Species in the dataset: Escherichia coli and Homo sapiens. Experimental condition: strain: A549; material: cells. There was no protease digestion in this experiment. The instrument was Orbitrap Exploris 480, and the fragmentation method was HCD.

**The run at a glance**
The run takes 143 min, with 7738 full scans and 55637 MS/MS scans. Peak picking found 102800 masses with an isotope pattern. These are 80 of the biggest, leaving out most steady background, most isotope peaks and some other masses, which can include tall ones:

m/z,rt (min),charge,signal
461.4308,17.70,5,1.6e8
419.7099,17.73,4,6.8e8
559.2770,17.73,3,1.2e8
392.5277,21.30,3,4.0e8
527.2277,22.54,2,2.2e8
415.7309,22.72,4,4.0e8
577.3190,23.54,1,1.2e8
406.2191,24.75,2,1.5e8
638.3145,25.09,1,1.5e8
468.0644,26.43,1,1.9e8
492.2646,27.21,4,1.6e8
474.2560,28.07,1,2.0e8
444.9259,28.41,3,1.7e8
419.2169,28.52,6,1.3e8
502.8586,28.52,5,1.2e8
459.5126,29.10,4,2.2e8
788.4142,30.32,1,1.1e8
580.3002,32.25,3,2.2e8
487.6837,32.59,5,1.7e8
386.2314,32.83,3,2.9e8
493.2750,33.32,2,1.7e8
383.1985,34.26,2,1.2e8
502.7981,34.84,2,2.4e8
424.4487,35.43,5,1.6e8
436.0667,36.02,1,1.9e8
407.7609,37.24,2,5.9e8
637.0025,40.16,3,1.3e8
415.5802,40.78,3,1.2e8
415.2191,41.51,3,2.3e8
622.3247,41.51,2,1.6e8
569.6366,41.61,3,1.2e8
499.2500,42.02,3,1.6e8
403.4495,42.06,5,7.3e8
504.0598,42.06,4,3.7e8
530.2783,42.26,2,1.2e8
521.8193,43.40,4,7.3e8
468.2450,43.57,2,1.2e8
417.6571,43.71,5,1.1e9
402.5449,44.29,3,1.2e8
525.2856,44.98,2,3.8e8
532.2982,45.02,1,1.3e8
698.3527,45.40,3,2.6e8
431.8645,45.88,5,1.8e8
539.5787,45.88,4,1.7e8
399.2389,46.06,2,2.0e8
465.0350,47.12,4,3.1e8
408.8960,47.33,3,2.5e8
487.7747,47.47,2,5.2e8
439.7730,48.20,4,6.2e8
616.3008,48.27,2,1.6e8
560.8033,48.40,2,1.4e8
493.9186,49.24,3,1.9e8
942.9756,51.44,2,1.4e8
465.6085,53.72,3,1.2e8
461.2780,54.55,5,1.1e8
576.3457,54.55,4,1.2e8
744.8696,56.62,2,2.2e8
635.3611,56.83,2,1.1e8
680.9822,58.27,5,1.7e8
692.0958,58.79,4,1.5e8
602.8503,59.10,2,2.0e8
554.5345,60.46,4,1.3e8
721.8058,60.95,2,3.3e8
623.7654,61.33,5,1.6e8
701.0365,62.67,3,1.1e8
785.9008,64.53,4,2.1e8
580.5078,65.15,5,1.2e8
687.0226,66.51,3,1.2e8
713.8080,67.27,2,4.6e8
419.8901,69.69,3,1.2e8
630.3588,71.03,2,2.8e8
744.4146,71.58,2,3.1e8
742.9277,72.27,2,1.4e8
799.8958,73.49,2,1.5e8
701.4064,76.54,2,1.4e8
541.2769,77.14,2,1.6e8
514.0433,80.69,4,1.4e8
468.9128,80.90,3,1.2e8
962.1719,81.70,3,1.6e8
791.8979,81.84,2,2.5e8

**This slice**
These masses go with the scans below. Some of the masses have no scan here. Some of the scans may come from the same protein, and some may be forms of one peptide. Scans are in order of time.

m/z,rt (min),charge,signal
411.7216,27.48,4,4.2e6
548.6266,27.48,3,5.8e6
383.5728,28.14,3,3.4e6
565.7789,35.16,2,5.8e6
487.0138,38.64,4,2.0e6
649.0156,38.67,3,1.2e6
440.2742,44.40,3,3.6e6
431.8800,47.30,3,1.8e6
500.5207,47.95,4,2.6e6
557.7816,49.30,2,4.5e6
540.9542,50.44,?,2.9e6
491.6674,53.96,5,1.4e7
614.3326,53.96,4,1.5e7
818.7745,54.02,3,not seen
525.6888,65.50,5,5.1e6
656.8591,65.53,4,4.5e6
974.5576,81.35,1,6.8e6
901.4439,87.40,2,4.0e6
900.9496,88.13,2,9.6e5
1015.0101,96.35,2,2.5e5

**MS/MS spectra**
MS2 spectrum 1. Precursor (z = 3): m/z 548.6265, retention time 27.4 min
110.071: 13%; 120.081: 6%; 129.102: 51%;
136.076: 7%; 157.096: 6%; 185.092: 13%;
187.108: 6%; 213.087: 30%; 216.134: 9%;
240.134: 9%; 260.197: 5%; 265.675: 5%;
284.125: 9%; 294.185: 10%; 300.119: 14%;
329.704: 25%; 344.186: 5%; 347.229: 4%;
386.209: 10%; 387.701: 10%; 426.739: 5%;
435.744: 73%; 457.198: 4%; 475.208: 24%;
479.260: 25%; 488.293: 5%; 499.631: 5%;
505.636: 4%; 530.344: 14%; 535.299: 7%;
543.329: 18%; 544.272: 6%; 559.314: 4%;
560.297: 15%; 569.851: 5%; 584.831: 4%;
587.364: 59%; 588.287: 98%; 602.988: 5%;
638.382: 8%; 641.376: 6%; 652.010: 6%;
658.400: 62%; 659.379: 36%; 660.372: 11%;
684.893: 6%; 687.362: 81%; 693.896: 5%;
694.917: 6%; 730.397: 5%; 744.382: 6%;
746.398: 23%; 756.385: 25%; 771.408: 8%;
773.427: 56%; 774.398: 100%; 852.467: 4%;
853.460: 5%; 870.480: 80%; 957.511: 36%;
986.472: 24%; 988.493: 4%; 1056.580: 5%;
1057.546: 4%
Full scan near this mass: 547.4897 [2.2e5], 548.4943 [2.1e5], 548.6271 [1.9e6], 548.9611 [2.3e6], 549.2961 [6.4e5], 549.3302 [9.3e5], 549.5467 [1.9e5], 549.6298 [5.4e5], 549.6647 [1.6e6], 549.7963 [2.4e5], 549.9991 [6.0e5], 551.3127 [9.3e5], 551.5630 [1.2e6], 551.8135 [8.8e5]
Proposed peptides:
1) RNCTIVSPDAGGAKRV (99%)
Protein: Ribose-phosphate pyrophosphokinase 1 (PRPS1, P60891)
Annotated peaks: 530.344 = y5; 265.675 = y5²⁺; 587.364 = y6; 294.185 = y6²⁺; 658.400 = y7; 329.704 = y7²⁺; 773.427 = y8; 870.480 = y9; 435.744 = y9²⁺; 957.511 = y10; 479.260 = y10²⁺; 1056.580 = y11; 744.382 = y15²⁺; 475.208 = b4; 588.287 = b5; 687.362 = b6; 344.186 = b6²⁺; 774.398 = b7; 387.701 = b7²⁺; 986.472 = b9; 641.376 = y7-NH3; 852.467 = y9-H2O; 853.460 = y9-NH3; 426.739 = y9-H2O²⁺; 457.198 = b4-H2O; 756.385 = b7-H2O; 560.297 = a5; 746.398 = a7; 157.096 = int(SP-CO); 185.092 = int(SP); 187.108 = int(VS); 213.087 = int(PD); 284.125 = int(PDA); 300.119 = int(SPD)

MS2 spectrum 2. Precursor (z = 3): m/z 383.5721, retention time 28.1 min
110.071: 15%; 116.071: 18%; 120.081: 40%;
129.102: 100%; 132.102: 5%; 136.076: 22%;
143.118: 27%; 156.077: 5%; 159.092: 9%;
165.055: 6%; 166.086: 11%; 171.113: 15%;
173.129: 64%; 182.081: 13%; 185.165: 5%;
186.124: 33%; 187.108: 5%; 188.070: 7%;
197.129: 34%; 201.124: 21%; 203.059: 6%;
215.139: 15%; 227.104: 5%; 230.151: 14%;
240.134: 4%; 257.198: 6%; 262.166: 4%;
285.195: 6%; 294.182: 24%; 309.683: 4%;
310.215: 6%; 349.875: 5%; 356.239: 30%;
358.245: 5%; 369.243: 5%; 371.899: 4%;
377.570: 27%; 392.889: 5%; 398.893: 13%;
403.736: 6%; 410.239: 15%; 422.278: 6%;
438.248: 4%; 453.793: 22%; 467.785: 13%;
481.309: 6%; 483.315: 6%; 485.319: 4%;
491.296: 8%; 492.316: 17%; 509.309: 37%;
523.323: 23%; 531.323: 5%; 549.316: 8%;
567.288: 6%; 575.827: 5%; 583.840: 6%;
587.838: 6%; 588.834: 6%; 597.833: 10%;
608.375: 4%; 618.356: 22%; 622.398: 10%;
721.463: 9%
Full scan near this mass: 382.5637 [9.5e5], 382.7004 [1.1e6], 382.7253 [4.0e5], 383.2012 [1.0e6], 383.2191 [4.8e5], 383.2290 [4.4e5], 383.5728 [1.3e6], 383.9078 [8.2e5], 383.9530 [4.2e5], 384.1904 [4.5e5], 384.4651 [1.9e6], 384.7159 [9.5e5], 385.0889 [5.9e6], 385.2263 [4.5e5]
Proposed peptides:
1) ELGKVVTKKF (99%)
Protein: Ribose-phosphate pyrophosphokinase 1 (PRPS1, P60891) (or a close relative)
Annotated peaks: 166.086 = y1; 294.182 = y2; 422.278 = y3; 523.323 = y4; 262.166 = y4²⁺; 622.398 = y5; 721.463 = y6; 453.793 = y8²⁺; 492.316 = b9²⁺; 410.239 = b4-H2O; 509.309 = b5-H2O; 608.375 = b6-H2O; 483.315 = b9-H2O²⁺; 215.139 = a2; 377.570 = prec-H2O³⁺; 285.195 = int(GKV); 358.245 = int(TKK); 120.081 = immonium F

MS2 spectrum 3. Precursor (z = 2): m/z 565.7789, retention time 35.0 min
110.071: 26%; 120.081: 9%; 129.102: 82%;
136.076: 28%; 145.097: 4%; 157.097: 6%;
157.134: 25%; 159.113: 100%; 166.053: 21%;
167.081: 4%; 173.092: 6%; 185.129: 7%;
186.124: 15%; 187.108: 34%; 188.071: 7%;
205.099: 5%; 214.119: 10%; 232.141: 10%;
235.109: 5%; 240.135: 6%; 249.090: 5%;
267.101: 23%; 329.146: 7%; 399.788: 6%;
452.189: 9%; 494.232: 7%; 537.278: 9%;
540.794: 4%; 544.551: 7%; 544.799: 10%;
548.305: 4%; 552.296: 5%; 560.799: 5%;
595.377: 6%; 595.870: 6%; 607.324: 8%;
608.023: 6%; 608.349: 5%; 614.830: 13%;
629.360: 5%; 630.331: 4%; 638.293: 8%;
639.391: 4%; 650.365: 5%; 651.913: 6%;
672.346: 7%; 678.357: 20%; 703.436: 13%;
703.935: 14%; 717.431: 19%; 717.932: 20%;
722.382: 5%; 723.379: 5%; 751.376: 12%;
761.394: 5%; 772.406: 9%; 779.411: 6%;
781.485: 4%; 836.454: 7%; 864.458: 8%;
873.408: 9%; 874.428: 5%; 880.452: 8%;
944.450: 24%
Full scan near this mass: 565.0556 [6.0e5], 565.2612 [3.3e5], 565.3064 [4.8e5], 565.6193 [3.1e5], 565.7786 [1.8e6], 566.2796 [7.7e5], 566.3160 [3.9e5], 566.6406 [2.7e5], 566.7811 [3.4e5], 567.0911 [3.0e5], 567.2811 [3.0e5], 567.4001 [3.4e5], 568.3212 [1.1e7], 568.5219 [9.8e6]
Proposed peptides:
1) SVAGADHIITM(+15.99) (99%)
Protein: Ribose-phosphate pyrophosphokinase 1 (PRPS1, P60891) (or a close relative)
Annotated peaks: 166.053 = y1; 267.101 = y2; 630.331 = y5; 873.408 = y8; 944.450 = y9; 187.108 = b2; 638.293 = b7; 751.376 = b8; 864.458 = b9; 249.090 = y2-H2O; 880.452 = y9-CH4SO; 240.135 = b3-H2O; 159.113 = a2; 723.379 = a8; 110.071 = immonium H

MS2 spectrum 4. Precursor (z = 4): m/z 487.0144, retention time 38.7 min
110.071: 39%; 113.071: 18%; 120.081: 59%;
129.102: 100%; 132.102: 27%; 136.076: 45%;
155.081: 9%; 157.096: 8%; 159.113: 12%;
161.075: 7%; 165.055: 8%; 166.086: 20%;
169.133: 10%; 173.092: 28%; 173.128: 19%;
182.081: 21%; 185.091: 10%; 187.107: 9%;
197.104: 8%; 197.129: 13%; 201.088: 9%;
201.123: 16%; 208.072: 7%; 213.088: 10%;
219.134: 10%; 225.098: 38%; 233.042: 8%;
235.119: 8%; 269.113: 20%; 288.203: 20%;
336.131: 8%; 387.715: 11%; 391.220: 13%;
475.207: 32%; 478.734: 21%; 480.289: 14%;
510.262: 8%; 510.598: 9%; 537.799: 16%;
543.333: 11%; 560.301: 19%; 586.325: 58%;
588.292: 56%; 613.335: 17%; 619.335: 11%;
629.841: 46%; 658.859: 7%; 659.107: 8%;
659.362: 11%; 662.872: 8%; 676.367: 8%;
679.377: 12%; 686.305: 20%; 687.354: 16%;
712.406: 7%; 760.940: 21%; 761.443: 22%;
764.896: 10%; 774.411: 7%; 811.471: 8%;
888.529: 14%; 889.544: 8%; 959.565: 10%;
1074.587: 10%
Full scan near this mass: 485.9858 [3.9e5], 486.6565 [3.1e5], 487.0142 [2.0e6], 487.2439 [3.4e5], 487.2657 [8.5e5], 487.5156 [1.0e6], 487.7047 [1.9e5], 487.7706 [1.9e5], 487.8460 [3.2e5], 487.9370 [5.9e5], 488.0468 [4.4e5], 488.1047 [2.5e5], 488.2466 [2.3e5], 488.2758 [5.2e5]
Compared with scan 1, this peptide measures about 301.17 Da heavier. Shared peaks include that scan's b4, b5 and b6. Moved by the same mass, divided by the ion's charge: that scan's y6 to 888.529 (y9 here), y7 to 959.565 (y10 here), y7²⁺ to 480.289 (y10²⁺ here), y8 to 1074.587 (y11 here), y9²⁺ to 586.325 (y12²⁺ here).
Proposed peptides:
1) RNCTIVSPDAGGAKRVTSI (98%)
Protein: Ribose-phosphate pyrophosphokinase 1 (PRPS1, P60891)
Annotated peaks: 132.102 = y1; 219.134 = y2; 888.529 = y9; 959.565 = y10; 480.289 = y10²⁺; 1074.587 = y11; 537.799 = y11²⁺; 586.325 = y12²⁺; 391.220 = y12³⁺; 629.841 = y13²⁺; 679.377 = y14²⁺; 475.207 = b4; 588.292 = b5; 687.354 = b6; 201.123 = y2-H2O; 560.301 = a5; 659.362 = a6

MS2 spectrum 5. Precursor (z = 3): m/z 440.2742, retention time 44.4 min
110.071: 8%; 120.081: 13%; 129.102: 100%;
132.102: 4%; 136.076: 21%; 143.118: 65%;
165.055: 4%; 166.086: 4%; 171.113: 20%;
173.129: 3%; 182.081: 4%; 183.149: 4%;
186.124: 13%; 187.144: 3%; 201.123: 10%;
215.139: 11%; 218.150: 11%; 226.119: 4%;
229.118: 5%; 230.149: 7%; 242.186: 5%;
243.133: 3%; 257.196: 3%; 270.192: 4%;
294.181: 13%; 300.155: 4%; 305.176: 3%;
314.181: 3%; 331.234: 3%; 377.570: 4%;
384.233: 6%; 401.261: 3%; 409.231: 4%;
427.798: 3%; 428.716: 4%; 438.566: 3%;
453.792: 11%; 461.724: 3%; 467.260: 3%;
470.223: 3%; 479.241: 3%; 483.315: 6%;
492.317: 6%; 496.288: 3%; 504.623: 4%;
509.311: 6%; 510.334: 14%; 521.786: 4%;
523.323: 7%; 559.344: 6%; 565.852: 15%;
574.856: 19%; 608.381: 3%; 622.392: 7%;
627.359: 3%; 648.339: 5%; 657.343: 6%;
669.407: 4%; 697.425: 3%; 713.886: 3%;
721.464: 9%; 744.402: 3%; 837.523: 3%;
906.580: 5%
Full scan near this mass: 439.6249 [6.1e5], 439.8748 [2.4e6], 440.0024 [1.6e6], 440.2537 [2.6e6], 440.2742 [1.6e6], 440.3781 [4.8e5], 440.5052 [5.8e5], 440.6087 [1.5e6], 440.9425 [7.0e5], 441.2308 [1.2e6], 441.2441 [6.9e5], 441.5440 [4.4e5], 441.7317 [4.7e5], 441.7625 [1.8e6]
Against scan 2, this peptide measures about 170.11 Da heavier. Shared peaks include scan 2's y1, y2, y4, y5, y6 and y8²⁺.
Proposed peptides:
1) GLELGKVVTKKF (99%)
Protein: Ribose-phosphate pyrophosphokinase 1 (PRPS1, P60891) (or a close relative)
Annotated peaks: 166.086 = y1; 294.181 = y2; 523.323 = y4; 622.392 = y5; 721.464 = y6; 906.580 = y8; 453.792 = y8²⁺; 510.334 = y9²⁺; 574.856 = y10²⁺; 171.113 = b2; 300.155 = b3; 697.425 = b7; 565.852 = y10-H2O²⁺; 143.118 = a2; 120.081 = immonium F
Another precursor seems to contribute: RLNKDNDTLKDLLKA, 4+, precursor 440.00. Ions: 218.150 = y2; 270.192 = b2; 331.234 = y3; 384.233 = b3; 559.344 = y5; 627.359 = b5

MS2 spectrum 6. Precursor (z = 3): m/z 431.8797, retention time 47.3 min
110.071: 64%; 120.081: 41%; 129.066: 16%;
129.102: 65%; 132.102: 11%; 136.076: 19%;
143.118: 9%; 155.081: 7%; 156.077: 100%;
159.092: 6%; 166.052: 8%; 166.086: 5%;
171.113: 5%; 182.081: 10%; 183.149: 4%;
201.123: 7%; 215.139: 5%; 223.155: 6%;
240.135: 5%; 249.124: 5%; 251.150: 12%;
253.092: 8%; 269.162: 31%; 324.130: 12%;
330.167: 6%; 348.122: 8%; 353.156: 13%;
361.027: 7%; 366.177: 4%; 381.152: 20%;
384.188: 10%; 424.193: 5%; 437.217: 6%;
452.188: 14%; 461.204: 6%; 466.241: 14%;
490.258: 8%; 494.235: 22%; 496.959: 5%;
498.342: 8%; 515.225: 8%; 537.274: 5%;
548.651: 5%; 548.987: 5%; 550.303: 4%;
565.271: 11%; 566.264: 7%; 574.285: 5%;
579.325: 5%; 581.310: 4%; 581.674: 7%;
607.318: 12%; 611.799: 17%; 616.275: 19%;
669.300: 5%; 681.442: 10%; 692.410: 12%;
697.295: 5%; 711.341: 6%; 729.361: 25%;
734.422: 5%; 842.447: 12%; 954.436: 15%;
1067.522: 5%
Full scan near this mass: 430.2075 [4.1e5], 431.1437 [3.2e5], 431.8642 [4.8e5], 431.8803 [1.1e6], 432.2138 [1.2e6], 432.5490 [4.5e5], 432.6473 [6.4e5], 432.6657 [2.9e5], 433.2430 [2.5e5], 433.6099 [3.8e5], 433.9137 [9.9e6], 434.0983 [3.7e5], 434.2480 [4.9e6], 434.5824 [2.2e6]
Proposed peptides:
1) AGADHIITMDLH (99%)
Protein: Ribose-phosphate pyrophosphokinase 1 (PRPS1, P60891) (or a close relative)
Annotated peaks: 156.077 = y1; 269.162 = y2; 384.188 = y3; 515.225 = y4; 616.275 = y5; 729.361 = y6; 842.447 = y7; 490.258 = y8²⁺; 611.799 = y11²⁺; 129.066 = b2; 452.188 = b5; 565.271 = b6; 251.150 = y2-H2O; 366.177 = y3-H2O; 711.341 = y6-H2O; 574.285 = y10-H2O²⁺; 424.193 = a5; 215.139 = int(IT); 253.092 = int(DH); 324.130 = int(ADH); 348.122 = int(TMD); 381.152 = int(GADH); 437.217 = int(ADHI); 461.204 = int(ITMD); 110.071 = immonium H

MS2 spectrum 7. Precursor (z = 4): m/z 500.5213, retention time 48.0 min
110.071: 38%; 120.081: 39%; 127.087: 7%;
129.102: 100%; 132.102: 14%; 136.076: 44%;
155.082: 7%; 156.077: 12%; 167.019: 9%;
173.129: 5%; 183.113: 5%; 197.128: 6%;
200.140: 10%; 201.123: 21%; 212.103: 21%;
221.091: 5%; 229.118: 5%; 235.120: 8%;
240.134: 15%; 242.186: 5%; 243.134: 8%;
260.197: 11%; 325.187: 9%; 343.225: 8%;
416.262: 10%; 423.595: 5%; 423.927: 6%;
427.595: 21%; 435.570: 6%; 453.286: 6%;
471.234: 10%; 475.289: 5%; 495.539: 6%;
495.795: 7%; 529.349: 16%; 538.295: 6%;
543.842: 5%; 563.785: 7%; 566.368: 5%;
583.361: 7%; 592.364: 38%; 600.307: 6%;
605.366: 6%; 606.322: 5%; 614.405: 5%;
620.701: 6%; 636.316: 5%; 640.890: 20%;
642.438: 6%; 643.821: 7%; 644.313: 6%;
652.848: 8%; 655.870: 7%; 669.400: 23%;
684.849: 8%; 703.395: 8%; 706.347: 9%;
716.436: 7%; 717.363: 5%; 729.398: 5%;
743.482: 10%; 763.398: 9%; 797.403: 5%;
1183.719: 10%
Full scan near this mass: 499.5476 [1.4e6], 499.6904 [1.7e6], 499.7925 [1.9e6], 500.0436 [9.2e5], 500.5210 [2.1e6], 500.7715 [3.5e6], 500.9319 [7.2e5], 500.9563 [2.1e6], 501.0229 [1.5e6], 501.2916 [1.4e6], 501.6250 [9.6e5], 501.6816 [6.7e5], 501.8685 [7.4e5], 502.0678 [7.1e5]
Proposed peptides:
1) PNIKIFSGSSHQDLSQKI (99%)
Protein: Ribose-phosphate pyrophosphokinase 1 (PRPS1, P60891) (or a close relative)
Annotated peaks: 132.102 = y1; 260.197 = y2; 475.289 = y4; 703.395 = y6; 600.307 = y11²⁺; 643.821 = y12²⁺; 717.363 = y13²⁺; 212.103 = b2; 325.187 = b3; 453.286 = b4; 566.368 = b5; 706.347 = b13²⁺; 471.234 = b13³⁺; 242.186 = y2-H2O; 797.403 = b15-H2O²⁺; 110.071 = immonium H; 120.081 = immonium F

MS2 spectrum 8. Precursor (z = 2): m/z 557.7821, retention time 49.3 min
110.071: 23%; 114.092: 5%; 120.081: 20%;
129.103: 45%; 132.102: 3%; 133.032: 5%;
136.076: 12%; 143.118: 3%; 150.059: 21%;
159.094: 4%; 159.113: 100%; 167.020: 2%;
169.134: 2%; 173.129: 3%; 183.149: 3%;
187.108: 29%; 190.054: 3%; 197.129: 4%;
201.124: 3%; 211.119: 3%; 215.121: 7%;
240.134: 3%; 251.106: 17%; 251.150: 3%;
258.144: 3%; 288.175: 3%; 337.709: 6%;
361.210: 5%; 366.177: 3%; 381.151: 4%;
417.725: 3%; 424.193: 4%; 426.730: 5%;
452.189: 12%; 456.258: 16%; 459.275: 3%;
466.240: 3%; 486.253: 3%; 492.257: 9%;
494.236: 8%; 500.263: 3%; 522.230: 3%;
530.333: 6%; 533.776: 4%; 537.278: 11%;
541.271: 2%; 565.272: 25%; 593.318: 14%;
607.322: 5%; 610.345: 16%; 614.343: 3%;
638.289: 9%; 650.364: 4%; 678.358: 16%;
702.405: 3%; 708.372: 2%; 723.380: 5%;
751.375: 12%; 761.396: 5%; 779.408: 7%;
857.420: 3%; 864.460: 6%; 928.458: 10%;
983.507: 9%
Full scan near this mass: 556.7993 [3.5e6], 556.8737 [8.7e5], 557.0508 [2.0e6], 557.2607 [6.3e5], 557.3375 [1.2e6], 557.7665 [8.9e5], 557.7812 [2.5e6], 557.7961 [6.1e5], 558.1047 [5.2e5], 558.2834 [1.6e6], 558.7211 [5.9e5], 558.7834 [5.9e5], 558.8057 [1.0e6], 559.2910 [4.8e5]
Relative to scan 3, this peptide measures about 15.99 Da lighter. The peaks in common include that scan's b2, b7, b8 and b9. Shifted by that mass: scan 3's y1 to 150.059, y2 to 251.106, y8 to 857.420, y9 to 928.458.
Proposed peptides:
1) SVAGADHIITM (99%)
Protein: Ribose-phosphate pyrophosphokinase 1 (PRPS1, P60891) (or a close relative)
Annotated peaks: 150.059 = y1; 251.106 = y2; 857.420 = y8; 928.458 = y9; 187.108 = b2; 258.144 = b3; 638.289 = b7; 751.375 = b8; 864.460 = b9; 240.134 = b3-H2O; 159.113 = a2; 723.380 = a8; 251.150 = int(HI); 366.177 = int(DHI); 381.151 = int(GADH); 110.071 = immonium H

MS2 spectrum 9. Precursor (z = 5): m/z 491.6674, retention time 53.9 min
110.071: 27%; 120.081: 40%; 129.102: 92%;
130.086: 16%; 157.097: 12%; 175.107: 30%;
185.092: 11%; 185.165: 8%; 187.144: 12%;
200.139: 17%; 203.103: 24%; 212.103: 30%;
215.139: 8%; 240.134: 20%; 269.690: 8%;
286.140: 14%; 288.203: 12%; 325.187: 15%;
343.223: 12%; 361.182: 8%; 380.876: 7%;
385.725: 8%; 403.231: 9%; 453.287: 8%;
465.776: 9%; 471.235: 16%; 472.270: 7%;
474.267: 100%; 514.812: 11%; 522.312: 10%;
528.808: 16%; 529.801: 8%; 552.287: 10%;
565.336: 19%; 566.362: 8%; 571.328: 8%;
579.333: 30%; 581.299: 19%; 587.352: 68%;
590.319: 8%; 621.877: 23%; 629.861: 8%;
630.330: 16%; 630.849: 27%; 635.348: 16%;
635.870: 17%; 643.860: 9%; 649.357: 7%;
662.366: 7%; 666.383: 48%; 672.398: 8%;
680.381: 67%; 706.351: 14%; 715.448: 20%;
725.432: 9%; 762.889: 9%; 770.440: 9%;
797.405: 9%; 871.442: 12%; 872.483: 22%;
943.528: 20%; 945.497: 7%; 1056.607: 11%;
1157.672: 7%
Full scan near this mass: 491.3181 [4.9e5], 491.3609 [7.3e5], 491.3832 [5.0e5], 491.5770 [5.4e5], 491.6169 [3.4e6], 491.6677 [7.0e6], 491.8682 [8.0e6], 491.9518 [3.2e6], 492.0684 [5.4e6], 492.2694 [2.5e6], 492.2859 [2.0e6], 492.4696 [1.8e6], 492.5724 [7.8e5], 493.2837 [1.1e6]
Compared with scan 7, this peptide measures about 455.24 Da heavier. Shared peaks include scan 7's b2, b3, b4, b5, b13²⁺ and b13³⁺. Moved by the same mass, divided by the ion's charge: scan 7's y1 to 587.352 (y5 here), y2 to 715.448 (y6 here), y12²⁺ to 871.442 (y16²⁺ here).
Proposed peptides:
1) PNIKIFSGSSHQDLSQKIADRL (99%)
Protein: Ribose-phosphate pyrophosphokinase 1 (PRPS1, P60891) (or a close relative)
Annotated peaks: 288.203 = y2; 403.231 = y3; 474.267 = y4; 587.352 = y5; 715.448 = y6; 465.776 = y8²⁺; 522.312 = y9²⁺; 643.860 = y11²⁺; 552.287 = y15³⁺; 871.442 = y16²⁺; 581.299 = y16³⁺; 630.330 = y17³⁺; 212.103 = b2; 325.187 = b3; 453.287 = b4; 566.362 = b5; 706.351 = b13²⁺; 471.235 = b13³⁺; 762.889 = b14²⁺; 635.348 = y11-NH3²⁺; 797.405 = b15-H2O²⁺; 110.071 = immonium H; 120.081 = immonium F

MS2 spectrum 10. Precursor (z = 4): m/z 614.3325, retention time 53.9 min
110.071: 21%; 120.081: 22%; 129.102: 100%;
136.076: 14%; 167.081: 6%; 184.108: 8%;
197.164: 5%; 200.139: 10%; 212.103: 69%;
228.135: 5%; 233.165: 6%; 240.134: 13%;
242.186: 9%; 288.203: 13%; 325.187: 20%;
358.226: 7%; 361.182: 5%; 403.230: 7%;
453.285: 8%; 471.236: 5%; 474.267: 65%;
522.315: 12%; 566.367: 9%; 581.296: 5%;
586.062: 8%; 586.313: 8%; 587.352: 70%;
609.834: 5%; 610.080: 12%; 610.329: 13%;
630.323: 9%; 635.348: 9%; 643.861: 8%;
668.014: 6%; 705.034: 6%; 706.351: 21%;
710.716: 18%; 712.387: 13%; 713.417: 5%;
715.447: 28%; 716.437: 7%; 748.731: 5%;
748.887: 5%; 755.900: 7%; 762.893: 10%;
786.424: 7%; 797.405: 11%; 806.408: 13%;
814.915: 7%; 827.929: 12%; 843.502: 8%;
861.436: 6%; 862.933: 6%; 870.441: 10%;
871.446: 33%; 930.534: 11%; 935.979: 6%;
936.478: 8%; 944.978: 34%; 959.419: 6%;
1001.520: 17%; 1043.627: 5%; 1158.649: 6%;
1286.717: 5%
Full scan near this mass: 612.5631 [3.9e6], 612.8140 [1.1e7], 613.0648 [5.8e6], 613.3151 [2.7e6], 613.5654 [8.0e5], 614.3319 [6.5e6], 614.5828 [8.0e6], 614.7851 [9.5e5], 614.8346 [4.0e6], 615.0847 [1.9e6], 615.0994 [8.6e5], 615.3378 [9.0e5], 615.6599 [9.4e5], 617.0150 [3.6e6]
Same neutral mass as scan 9, at another charge and at about the same time. Recurring here: that scan's y4, y5, y6, y9²⁺, y11²⁺, y16²⁺, y16³⁺ and y17³⁺.
Proposed peptides:
1) PNIKIFSGSSHQDLSQKIADRL (99%)
Protein: Ribose-phosphate pyrophosphokinase 1 (PRPS1, P60891) (or a close relative)
Annotated peaks: 288.203 = y2; 403.230 = y3; 474.267 = y4; 587.352 = y5; 715.447 = y6; 358.226 = y6²⁺; 843.502 = y7; 930.534 = y8; 1043.627 = y9; 522.315 = y9²⁺; 1158.649 = y10; 1286.717 = y11; 643.861 = y11²⁺; 712.387 = y12²⁺; 755.900 = y13²⁺; 827.929 = y15²⁺; 871.446 = y16²⁺; 581.296 = y16³⁺; 944.978 = y17²⁺; 630.323 = y17³⁺; 1001.520 = y18²⁺; 668.014 = y18³⁺; 710.716 = y19³⁺; 786.424 = y21³⁺; 212.103 = b2; 325.187 = b3; 453.285 = b4; 566.367 = b5; 706.351 = b13²⁺; 471.236 = b13³⁺; 762.893 = b14²⁺; 806.408 = b15²⁺; 870.441 = b16²⁺; 635.348 = y11-NH3²⁺; 862.933 = y16-NH3²⁺; 935.979 = y17-H2O²⁺; 797.405 = b15-H2O²⁺; 861.436 = b16-H2O²⁺; 184.108 = a2; 609.834 = prec-H2O⁴⁺; 610.080 = prec-NH3⁴⁺; 200.139 = int(NI-CO); 228.135 = int(NI); 242.186 = int(IK); 110.071 = immonium H; 120.081 = immonium F; 610.329 = prec-NH3⁴⁺ M+1; 936.478 = y17-H2O²⁺ M+1

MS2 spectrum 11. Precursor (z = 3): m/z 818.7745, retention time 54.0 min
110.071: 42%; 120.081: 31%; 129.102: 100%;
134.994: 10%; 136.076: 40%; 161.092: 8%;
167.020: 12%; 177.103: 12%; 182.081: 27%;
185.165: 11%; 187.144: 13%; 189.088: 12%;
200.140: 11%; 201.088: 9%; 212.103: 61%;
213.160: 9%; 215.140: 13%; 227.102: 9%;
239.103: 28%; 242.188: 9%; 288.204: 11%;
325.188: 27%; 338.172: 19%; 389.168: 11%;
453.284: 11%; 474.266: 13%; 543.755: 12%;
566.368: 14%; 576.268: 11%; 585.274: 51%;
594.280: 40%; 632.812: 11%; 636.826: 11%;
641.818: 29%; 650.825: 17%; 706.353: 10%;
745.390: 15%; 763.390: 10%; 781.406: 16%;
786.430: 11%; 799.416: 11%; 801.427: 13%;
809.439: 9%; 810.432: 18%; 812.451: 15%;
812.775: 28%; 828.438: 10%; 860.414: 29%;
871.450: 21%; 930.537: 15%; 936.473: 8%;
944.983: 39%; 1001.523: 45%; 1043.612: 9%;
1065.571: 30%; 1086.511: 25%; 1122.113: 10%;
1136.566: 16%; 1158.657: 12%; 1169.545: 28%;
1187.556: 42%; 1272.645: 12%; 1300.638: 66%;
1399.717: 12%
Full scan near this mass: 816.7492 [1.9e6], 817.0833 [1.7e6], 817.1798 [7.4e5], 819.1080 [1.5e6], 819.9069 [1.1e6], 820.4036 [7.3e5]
The same neutral mass as scan 10, at another charge and at about the same time. The peaks in common include scan 10's y2, y4, y8, y10, y16²⁺, y17²⁺, y18²⁺ and y21³⁺.
Proposed peptides:
1) PNIKIFSGSSHQDLSQKIADRL (99%)
Protein: Ribose-phosphate pyrophosphokinase 1 (PRPS1, P60891) (or a close relative)
Annotated peaks: 288.204 = y2; 474.266 = y4; 930.537 = y8; 1158.657 = y10; 799.416 = y14²⁺; 871.450 = y16²⁺; 944.983 = y17²⁺; 1001.523 = y18²⁺; 1065.571 = y19²⁺; 1122.113 = y20²⁺; 786.430 = y21³⁺; 212.103 = b2; 325.188 = b3; 453.284 = b4; 566.368 = b5; 706.353 = b13²⁺; 936.473 = y17-NH3²⁺; 812.775 = prec-H2O³⁺; 110.071 = immonium H; 120.081 = immonium F
Another precursor seems to contribute: TSEALSRDPETLVGY, 2+, precursor 819.40. Ions: 182.081 = y1; 189.088 = b2; 239.103 = y2; 338.172 = y3; 389.168 = b4; 745.390 = b7; 860.414 = b8; 1086.511 = b10; 1136.566 = y10; 1187.556 = b11; 1300.638 = b12; 1399.717 = b13

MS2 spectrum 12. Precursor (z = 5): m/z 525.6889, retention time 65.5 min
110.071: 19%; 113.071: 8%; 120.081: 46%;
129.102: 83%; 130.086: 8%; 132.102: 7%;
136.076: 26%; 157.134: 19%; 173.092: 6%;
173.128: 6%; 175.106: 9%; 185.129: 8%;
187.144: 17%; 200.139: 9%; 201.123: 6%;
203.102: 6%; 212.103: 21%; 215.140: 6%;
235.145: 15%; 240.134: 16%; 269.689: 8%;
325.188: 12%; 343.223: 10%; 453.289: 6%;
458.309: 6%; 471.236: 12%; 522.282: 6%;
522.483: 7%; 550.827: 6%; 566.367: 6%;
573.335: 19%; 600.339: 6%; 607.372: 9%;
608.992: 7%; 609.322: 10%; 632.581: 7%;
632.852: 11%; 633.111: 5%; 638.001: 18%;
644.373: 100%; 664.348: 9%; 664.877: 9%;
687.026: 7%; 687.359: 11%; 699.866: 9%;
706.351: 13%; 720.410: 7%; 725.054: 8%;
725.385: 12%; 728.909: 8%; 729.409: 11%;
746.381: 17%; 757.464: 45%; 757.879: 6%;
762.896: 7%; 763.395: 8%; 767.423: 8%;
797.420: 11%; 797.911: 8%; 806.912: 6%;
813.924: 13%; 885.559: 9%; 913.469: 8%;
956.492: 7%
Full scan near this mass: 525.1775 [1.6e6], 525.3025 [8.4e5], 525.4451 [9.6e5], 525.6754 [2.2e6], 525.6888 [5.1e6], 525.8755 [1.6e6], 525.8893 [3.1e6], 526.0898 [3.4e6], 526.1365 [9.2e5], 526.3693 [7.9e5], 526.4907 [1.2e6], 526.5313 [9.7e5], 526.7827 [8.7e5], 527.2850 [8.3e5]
Compared with scan 11, this peptide measures about 170.11 Da heavier. The peaks in common include that scan's b2, b3, b5 and b13²⁺. Shifted by that mass, divided by the ion's charge: scan 11's y2 to 458.309 (y4 here), y4 to 644.373 (y6 here), y16²⁺ to 956.492 (y18²⁺ here).
Proposed peptides:
1) PNIKIFSGSSHQDLSQKIADRLGL (99%)
Protein: Ribose-phosphate pyrophosphokinase 1 (PRPS1, P60891) (or a close relative)
Annotated peaks: 132.102 = y1; 458.309 = y4; 573.335 = y5; 644.373 = y6; 757.464 = y7; 885.559 = y8; 550.827 = y10²⁺; 607.372 = y11²⁺; 664.877 = y12²⁺; 728.909 = y13²⁺; 608.992 = y17³⁺; 956.492 = y18²⁺; 638.001 = y18³⁺; 687.026 = y19³⁺; 767.423 = y21³⁺; 212.103 = b2; 325.188 = b3; 566.367 = b5; 706.351 = b13²⁺; 471.236 = b13³⁺; 762.896 = b14²⁺; 522.282 = prec-NH3⁵⁺; 157.134 = int(IA-CO); 173.128 = int(LS-CO); 185.129 = int(IA); 201.123 = int(LS); 110.071 = immonium H; 120.081 = immonium F; 522.483 = prec-NH3⁵⁺ M+1; 609.322 = y17³⁺ M+1; 687.359 = y19³⁺ M+1; 729.409 = y13²⁺ M+1; 763.395 = b14²⁺ M+1

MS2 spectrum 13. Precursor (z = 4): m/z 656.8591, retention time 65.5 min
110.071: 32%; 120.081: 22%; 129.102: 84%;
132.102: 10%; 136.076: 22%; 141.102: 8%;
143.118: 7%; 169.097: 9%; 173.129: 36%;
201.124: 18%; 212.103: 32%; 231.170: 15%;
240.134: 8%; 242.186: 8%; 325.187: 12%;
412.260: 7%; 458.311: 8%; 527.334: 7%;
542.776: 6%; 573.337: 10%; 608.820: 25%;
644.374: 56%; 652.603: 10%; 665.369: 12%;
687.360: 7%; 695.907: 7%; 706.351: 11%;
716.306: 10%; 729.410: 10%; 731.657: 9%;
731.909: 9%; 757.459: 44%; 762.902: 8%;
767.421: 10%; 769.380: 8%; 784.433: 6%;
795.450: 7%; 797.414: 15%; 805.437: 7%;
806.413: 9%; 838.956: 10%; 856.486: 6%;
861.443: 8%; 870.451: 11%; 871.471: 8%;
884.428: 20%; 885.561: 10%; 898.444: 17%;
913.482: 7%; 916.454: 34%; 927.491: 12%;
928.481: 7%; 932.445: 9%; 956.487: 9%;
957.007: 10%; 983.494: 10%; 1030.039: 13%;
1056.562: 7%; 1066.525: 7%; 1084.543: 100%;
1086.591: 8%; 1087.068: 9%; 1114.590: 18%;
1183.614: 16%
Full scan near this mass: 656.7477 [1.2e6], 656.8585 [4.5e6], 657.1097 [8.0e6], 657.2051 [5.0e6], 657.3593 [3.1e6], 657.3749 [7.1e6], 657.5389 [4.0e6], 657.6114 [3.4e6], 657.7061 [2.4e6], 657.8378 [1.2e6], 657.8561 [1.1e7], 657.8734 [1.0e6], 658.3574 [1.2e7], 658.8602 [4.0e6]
The same neutral mass as scan 12, at another charge and at about the same time. Shared peaks include that scan's y1, y4, y5, y6, y7, y8, y18²⁺ and y21³⁺.
Proposed peptides:
1) PNIKIFSGSSHQDLSQKIADRLGL (99%)
Protein: Ribose-phosphate pyrophosphokinase 1 (PRPS1, P60891) (or a close relative)
Annotated peaks: 132.102 = y1; 458.311 = y4; 573.337 = y5; 644.374 = y6; 757.459 = y7; 885.561 = y8; 956.487 = y18²⁺; 1030.039 = y19²⁺; 1086.591 = y20²⁺; 767.421 = y21³⁺; 212.103 = b2; 325.187 = b3; 706.351 = b13²⁺; 762.902 = b14²⁺; 806.413 = b15²⁺; 870.451 = b16²⁺; 927.491 = b9-NH3; 797.414 = b15-H2O²⁺; 861.443 = b16-H2O²⁺; 652.603 = prec-NH3⁴⁺; 110.071 = immonium H; 120.081 = immonium F

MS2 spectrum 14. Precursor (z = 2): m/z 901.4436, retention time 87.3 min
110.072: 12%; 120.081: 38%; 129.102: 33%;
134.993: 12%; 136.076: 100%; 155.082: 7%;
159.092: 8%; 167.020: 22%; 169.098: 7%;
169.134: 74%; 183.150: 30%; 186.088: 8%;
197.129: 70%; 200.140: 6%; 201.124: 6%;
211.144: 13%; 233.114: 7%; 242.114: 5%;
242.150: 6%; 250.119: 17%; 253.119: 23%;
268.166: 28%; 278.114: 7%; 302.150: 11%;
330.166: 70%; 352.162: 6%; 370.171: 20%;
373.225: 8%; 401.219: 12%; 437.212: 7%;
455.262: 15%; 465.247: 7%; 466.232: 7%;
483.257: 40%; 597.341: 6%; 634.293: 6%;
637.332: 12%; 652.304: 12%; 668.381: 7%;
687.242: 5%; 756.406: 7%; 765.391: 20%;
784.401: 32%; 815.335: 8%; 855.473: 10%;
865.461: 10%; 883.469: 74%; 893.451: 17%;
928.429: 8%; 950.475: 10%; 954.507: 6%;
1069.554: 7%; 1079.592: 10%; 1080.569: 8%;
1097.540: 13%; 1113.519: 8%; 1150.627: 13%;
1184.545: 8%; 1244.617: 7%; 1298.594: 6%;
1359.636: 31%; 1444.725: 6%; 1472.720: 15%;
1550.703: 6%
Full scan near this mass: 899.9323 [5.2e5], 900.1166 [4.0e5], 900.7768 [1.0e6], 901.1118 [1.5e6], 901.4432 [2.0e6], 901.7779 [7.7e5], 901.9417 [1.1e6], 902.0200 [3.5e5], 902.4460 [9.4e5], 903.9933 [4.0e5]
Proposed peptides:
1) DLHASQIQGFFDIPVD (99%)
Protein: Ribose-phosphate pyrophosphokinase 1 (PRPS1, P60891) (or a close relative)
Annotated peaks: 233.114 = y2; 330.166 = y3; 437.212 = b4; 652.304 = b6; 765.391 = b7; 893.451 = b8; 950.475 = b9; 1097.540 = b10; 1244.617 = b11; 1359.636 = b12; 1472.720 = b13; 634.293 = b6-H2O; 201.124 = a2; 865.461 = a8; 1444.725 = a13; 110.072 = immonium H; 120.081 = immonium F

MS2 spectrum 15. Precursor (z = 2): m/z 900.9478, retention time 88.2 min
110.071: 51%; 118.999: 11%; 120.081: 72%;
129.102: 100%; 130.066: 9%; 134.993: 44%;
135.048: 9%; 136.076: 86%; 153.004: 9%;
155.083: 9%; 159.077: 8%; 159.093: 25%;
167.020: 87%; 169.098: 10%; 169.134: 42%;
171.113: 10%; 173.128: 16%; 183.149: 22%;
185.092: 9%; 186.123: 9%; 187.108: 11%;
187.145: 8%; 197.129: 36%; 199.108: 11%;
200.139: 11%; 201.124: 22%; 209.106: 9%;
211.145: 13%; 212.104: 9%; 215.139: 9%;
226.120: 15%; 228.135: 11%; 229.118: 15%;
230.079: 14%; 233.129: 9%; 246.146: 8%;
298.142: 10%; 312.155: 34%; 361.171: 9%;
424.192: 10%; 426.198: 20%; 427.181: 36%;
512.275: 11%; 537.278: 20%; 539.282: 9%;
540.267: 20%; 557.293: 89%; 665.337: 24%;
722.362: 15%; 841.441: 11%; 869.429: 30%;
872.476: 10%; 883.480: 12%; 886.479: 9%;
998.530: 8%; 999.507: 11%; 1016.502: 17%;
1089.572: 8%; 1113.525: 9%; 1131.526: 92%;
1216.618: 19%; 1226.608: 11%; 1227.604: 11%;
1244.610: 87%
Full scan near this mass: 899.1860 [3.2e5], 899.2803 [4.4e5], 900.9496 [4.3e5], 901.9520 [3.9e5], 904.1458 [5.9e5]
Proposed peptides:
1) HASQIQGFFDIPVDNL (99%)
Protein: Ribose-phosphate pyrophosphokinase 1 (PRPS1, P60891) (or a close relative)
Annotated peaks: 246.146 = y2; 361.171 = y3; 557.293 = y5; 209.106 = b2; 424.192 = b4; 537.278 = b5; 665.337 = b6; 722.362 = b7; 869.429 = b8; 1016.502 = b9; 1131.526 = b10; 1244.610 = b11; 228.135 = y2-H2O; 229.118 = y2-NH3; 539.282 = y5-H2O; 540.267 = y5-NH3; 1113.525 = b10-H2O; 1226.608 = b11-H2O; 1216.618 = a11; 159.077 = int(AS); 169.134 = int(PV-CO); 183.149 = int(IP-CO); 197.129 = int(PV); 211.145 = int(IP); 230.079 = int(DN); 312.155 = int(PVD); 426.198 = int(PVDN); 110.071 = immonium H; 120.081 = immonium F; 1227.604 = b11-H2O M+1

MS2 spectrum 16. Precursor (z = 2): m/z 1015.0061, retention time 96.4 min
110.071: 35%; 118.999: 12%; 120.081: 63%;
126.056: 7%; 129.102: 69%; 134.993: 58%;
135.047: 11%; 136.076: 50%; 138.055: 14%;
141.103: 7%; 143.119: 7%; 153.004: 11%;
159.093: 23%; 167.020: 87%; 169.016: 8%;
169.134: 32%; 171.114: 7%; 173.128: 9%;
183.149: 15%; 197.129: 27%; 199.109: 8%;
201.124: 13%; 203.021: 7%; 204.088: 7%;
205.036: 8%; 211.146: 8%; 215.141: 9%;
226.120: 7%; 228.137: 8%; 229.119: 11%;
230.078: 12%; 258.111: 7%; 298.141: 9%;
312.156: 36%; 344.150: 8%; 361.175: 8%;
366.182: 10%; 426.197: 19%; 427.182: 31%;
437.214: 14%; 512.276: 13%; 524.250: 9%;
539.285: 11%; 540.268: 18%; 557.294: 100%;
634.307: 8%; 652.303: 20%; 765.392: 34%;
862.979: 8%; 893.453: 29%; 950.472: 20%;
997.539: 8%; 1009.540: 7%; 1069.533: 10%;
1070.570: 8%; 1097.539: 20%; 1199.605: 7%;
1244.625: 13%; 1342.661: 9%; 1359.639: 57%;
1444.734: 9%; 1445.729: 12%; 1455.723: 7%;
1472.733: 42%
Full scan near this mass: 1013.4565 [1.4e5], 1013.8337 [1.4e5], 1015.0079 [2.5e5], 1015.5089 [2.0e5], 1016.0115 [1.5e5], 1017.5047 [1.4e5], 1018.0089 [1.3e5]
Compared with scan 14, this peptide measures about 227.12 Da heavier. Shared peaks include that scan's b6, b7, b8, b9, b10, b11, b12 and b13. Moved by the same mass: that scan's y3 to 557.294 (y5 here).
Proposed peptides:
1) DLHASQIQGFFDIPVDNL (99%)
Protein: Ribose-phosphate pyrophosphokinase 1 (PRPS1, P60891) (or a close relative)
Annotated peaks: 361.175 = y3; 557.294 = y5; 229.119 = b2; 366.182 = b3; 437.214 = b4; 524.250 = b5; 652.303 = b6; 765.392 = b7; 893.453 = b8; 950.472 = b9; 1097.539 = b10; 1244.625 = b11; 1359.639 = b12; 1472.733 = b13; 228.137 = y2-H2O; 344.150 = y3-NH3; 539.285 = y5-H2O; 540.268 = y5-NH3; 201.124 = a2; 1444.734 = a13; 169.134 = int(PV-CO); 183.149 = int(IP-CO); 197.129 = int(PV); 211.146 = int(IP); 230.078 = int(DN); 312.156 = int(PVD); 426.197 = int(PVDN); 110.071 = immonium H; 120.081 = immonium F; 1445.729 = a13 M+1

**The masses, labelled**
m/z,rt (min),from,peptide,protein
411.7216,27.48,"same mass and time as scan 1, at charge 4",RNCTIVSPDAGGAKRV,PRPS1
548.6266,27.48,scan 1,RNCTIVSPDAGGAKRV,PRPS1
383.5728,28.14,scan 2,ELGKVVTKKF,PRPS1 (or a close relative)
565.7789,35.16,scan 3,SVAGADHIITM(+15.99),PRPS1 (or a close relative)
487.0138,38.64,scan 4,RNCTIVSPDAGGAKRVTSI,PRPS1
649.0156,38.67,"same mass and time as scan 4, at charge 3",RNCTIVSPDAGGAKRVTSI,PRPS1
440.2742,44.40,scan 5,GLELGKVVTKKF,PRPS1 (or a close relative)
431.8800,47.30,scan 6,AGADHIITMDLH,PRPS1 (or a close relative)
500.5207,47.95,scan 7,PNIKIFSGSSHQDLSQKI,PRPS1 (or a close relative)
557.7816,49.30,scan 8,SVAGADHIITM,PRPS1 (or a close relative)
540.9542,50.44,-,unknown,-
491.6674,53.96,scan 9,PNIKIFSGSSHQDLSQKIADRL,PRPS1 (or a close relative)
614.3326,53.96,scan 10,PNIKIFSGSSHQDLSQKIADRL,PRPS1 (or a close relative)
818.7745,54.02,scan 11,PNIKIFSGSSHQDLSQKIADRL,PRPS1 (or a close relative)
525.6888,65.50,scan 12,PNIKIFSGSSHQDLSQKIADRLGL,PRPS1 (or a close relative)
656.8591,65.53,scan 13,PNIKIFSGSSHQDLSQKIADRLGL,PRPS1 (or a close relative)
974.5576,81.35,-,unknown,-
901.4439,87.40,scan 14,DLHASQIQGFFDIPVD,PRPS1 (or a close relative)
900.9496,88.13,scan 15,HASQIQGFFDIPVDNL,PRPS1 (or a close relative)
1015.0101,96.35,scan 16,DLHASQIQGFFDIPVDNL,PRPS1 (or a close relative)

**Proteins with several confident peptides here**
- Scans 1, 2, 3, 4, 5, 6, 7, 8, 9, 10, 11, 12, 13, 14, 15 and 16: 12 peptides of Ribose-phosphate pyrophosphokinase 1 (PRPS1, P60891). These scans cover residues 2-35, 117-145 and 163-181 of its 318 residues. 10 of the peptides could also come from a close relative.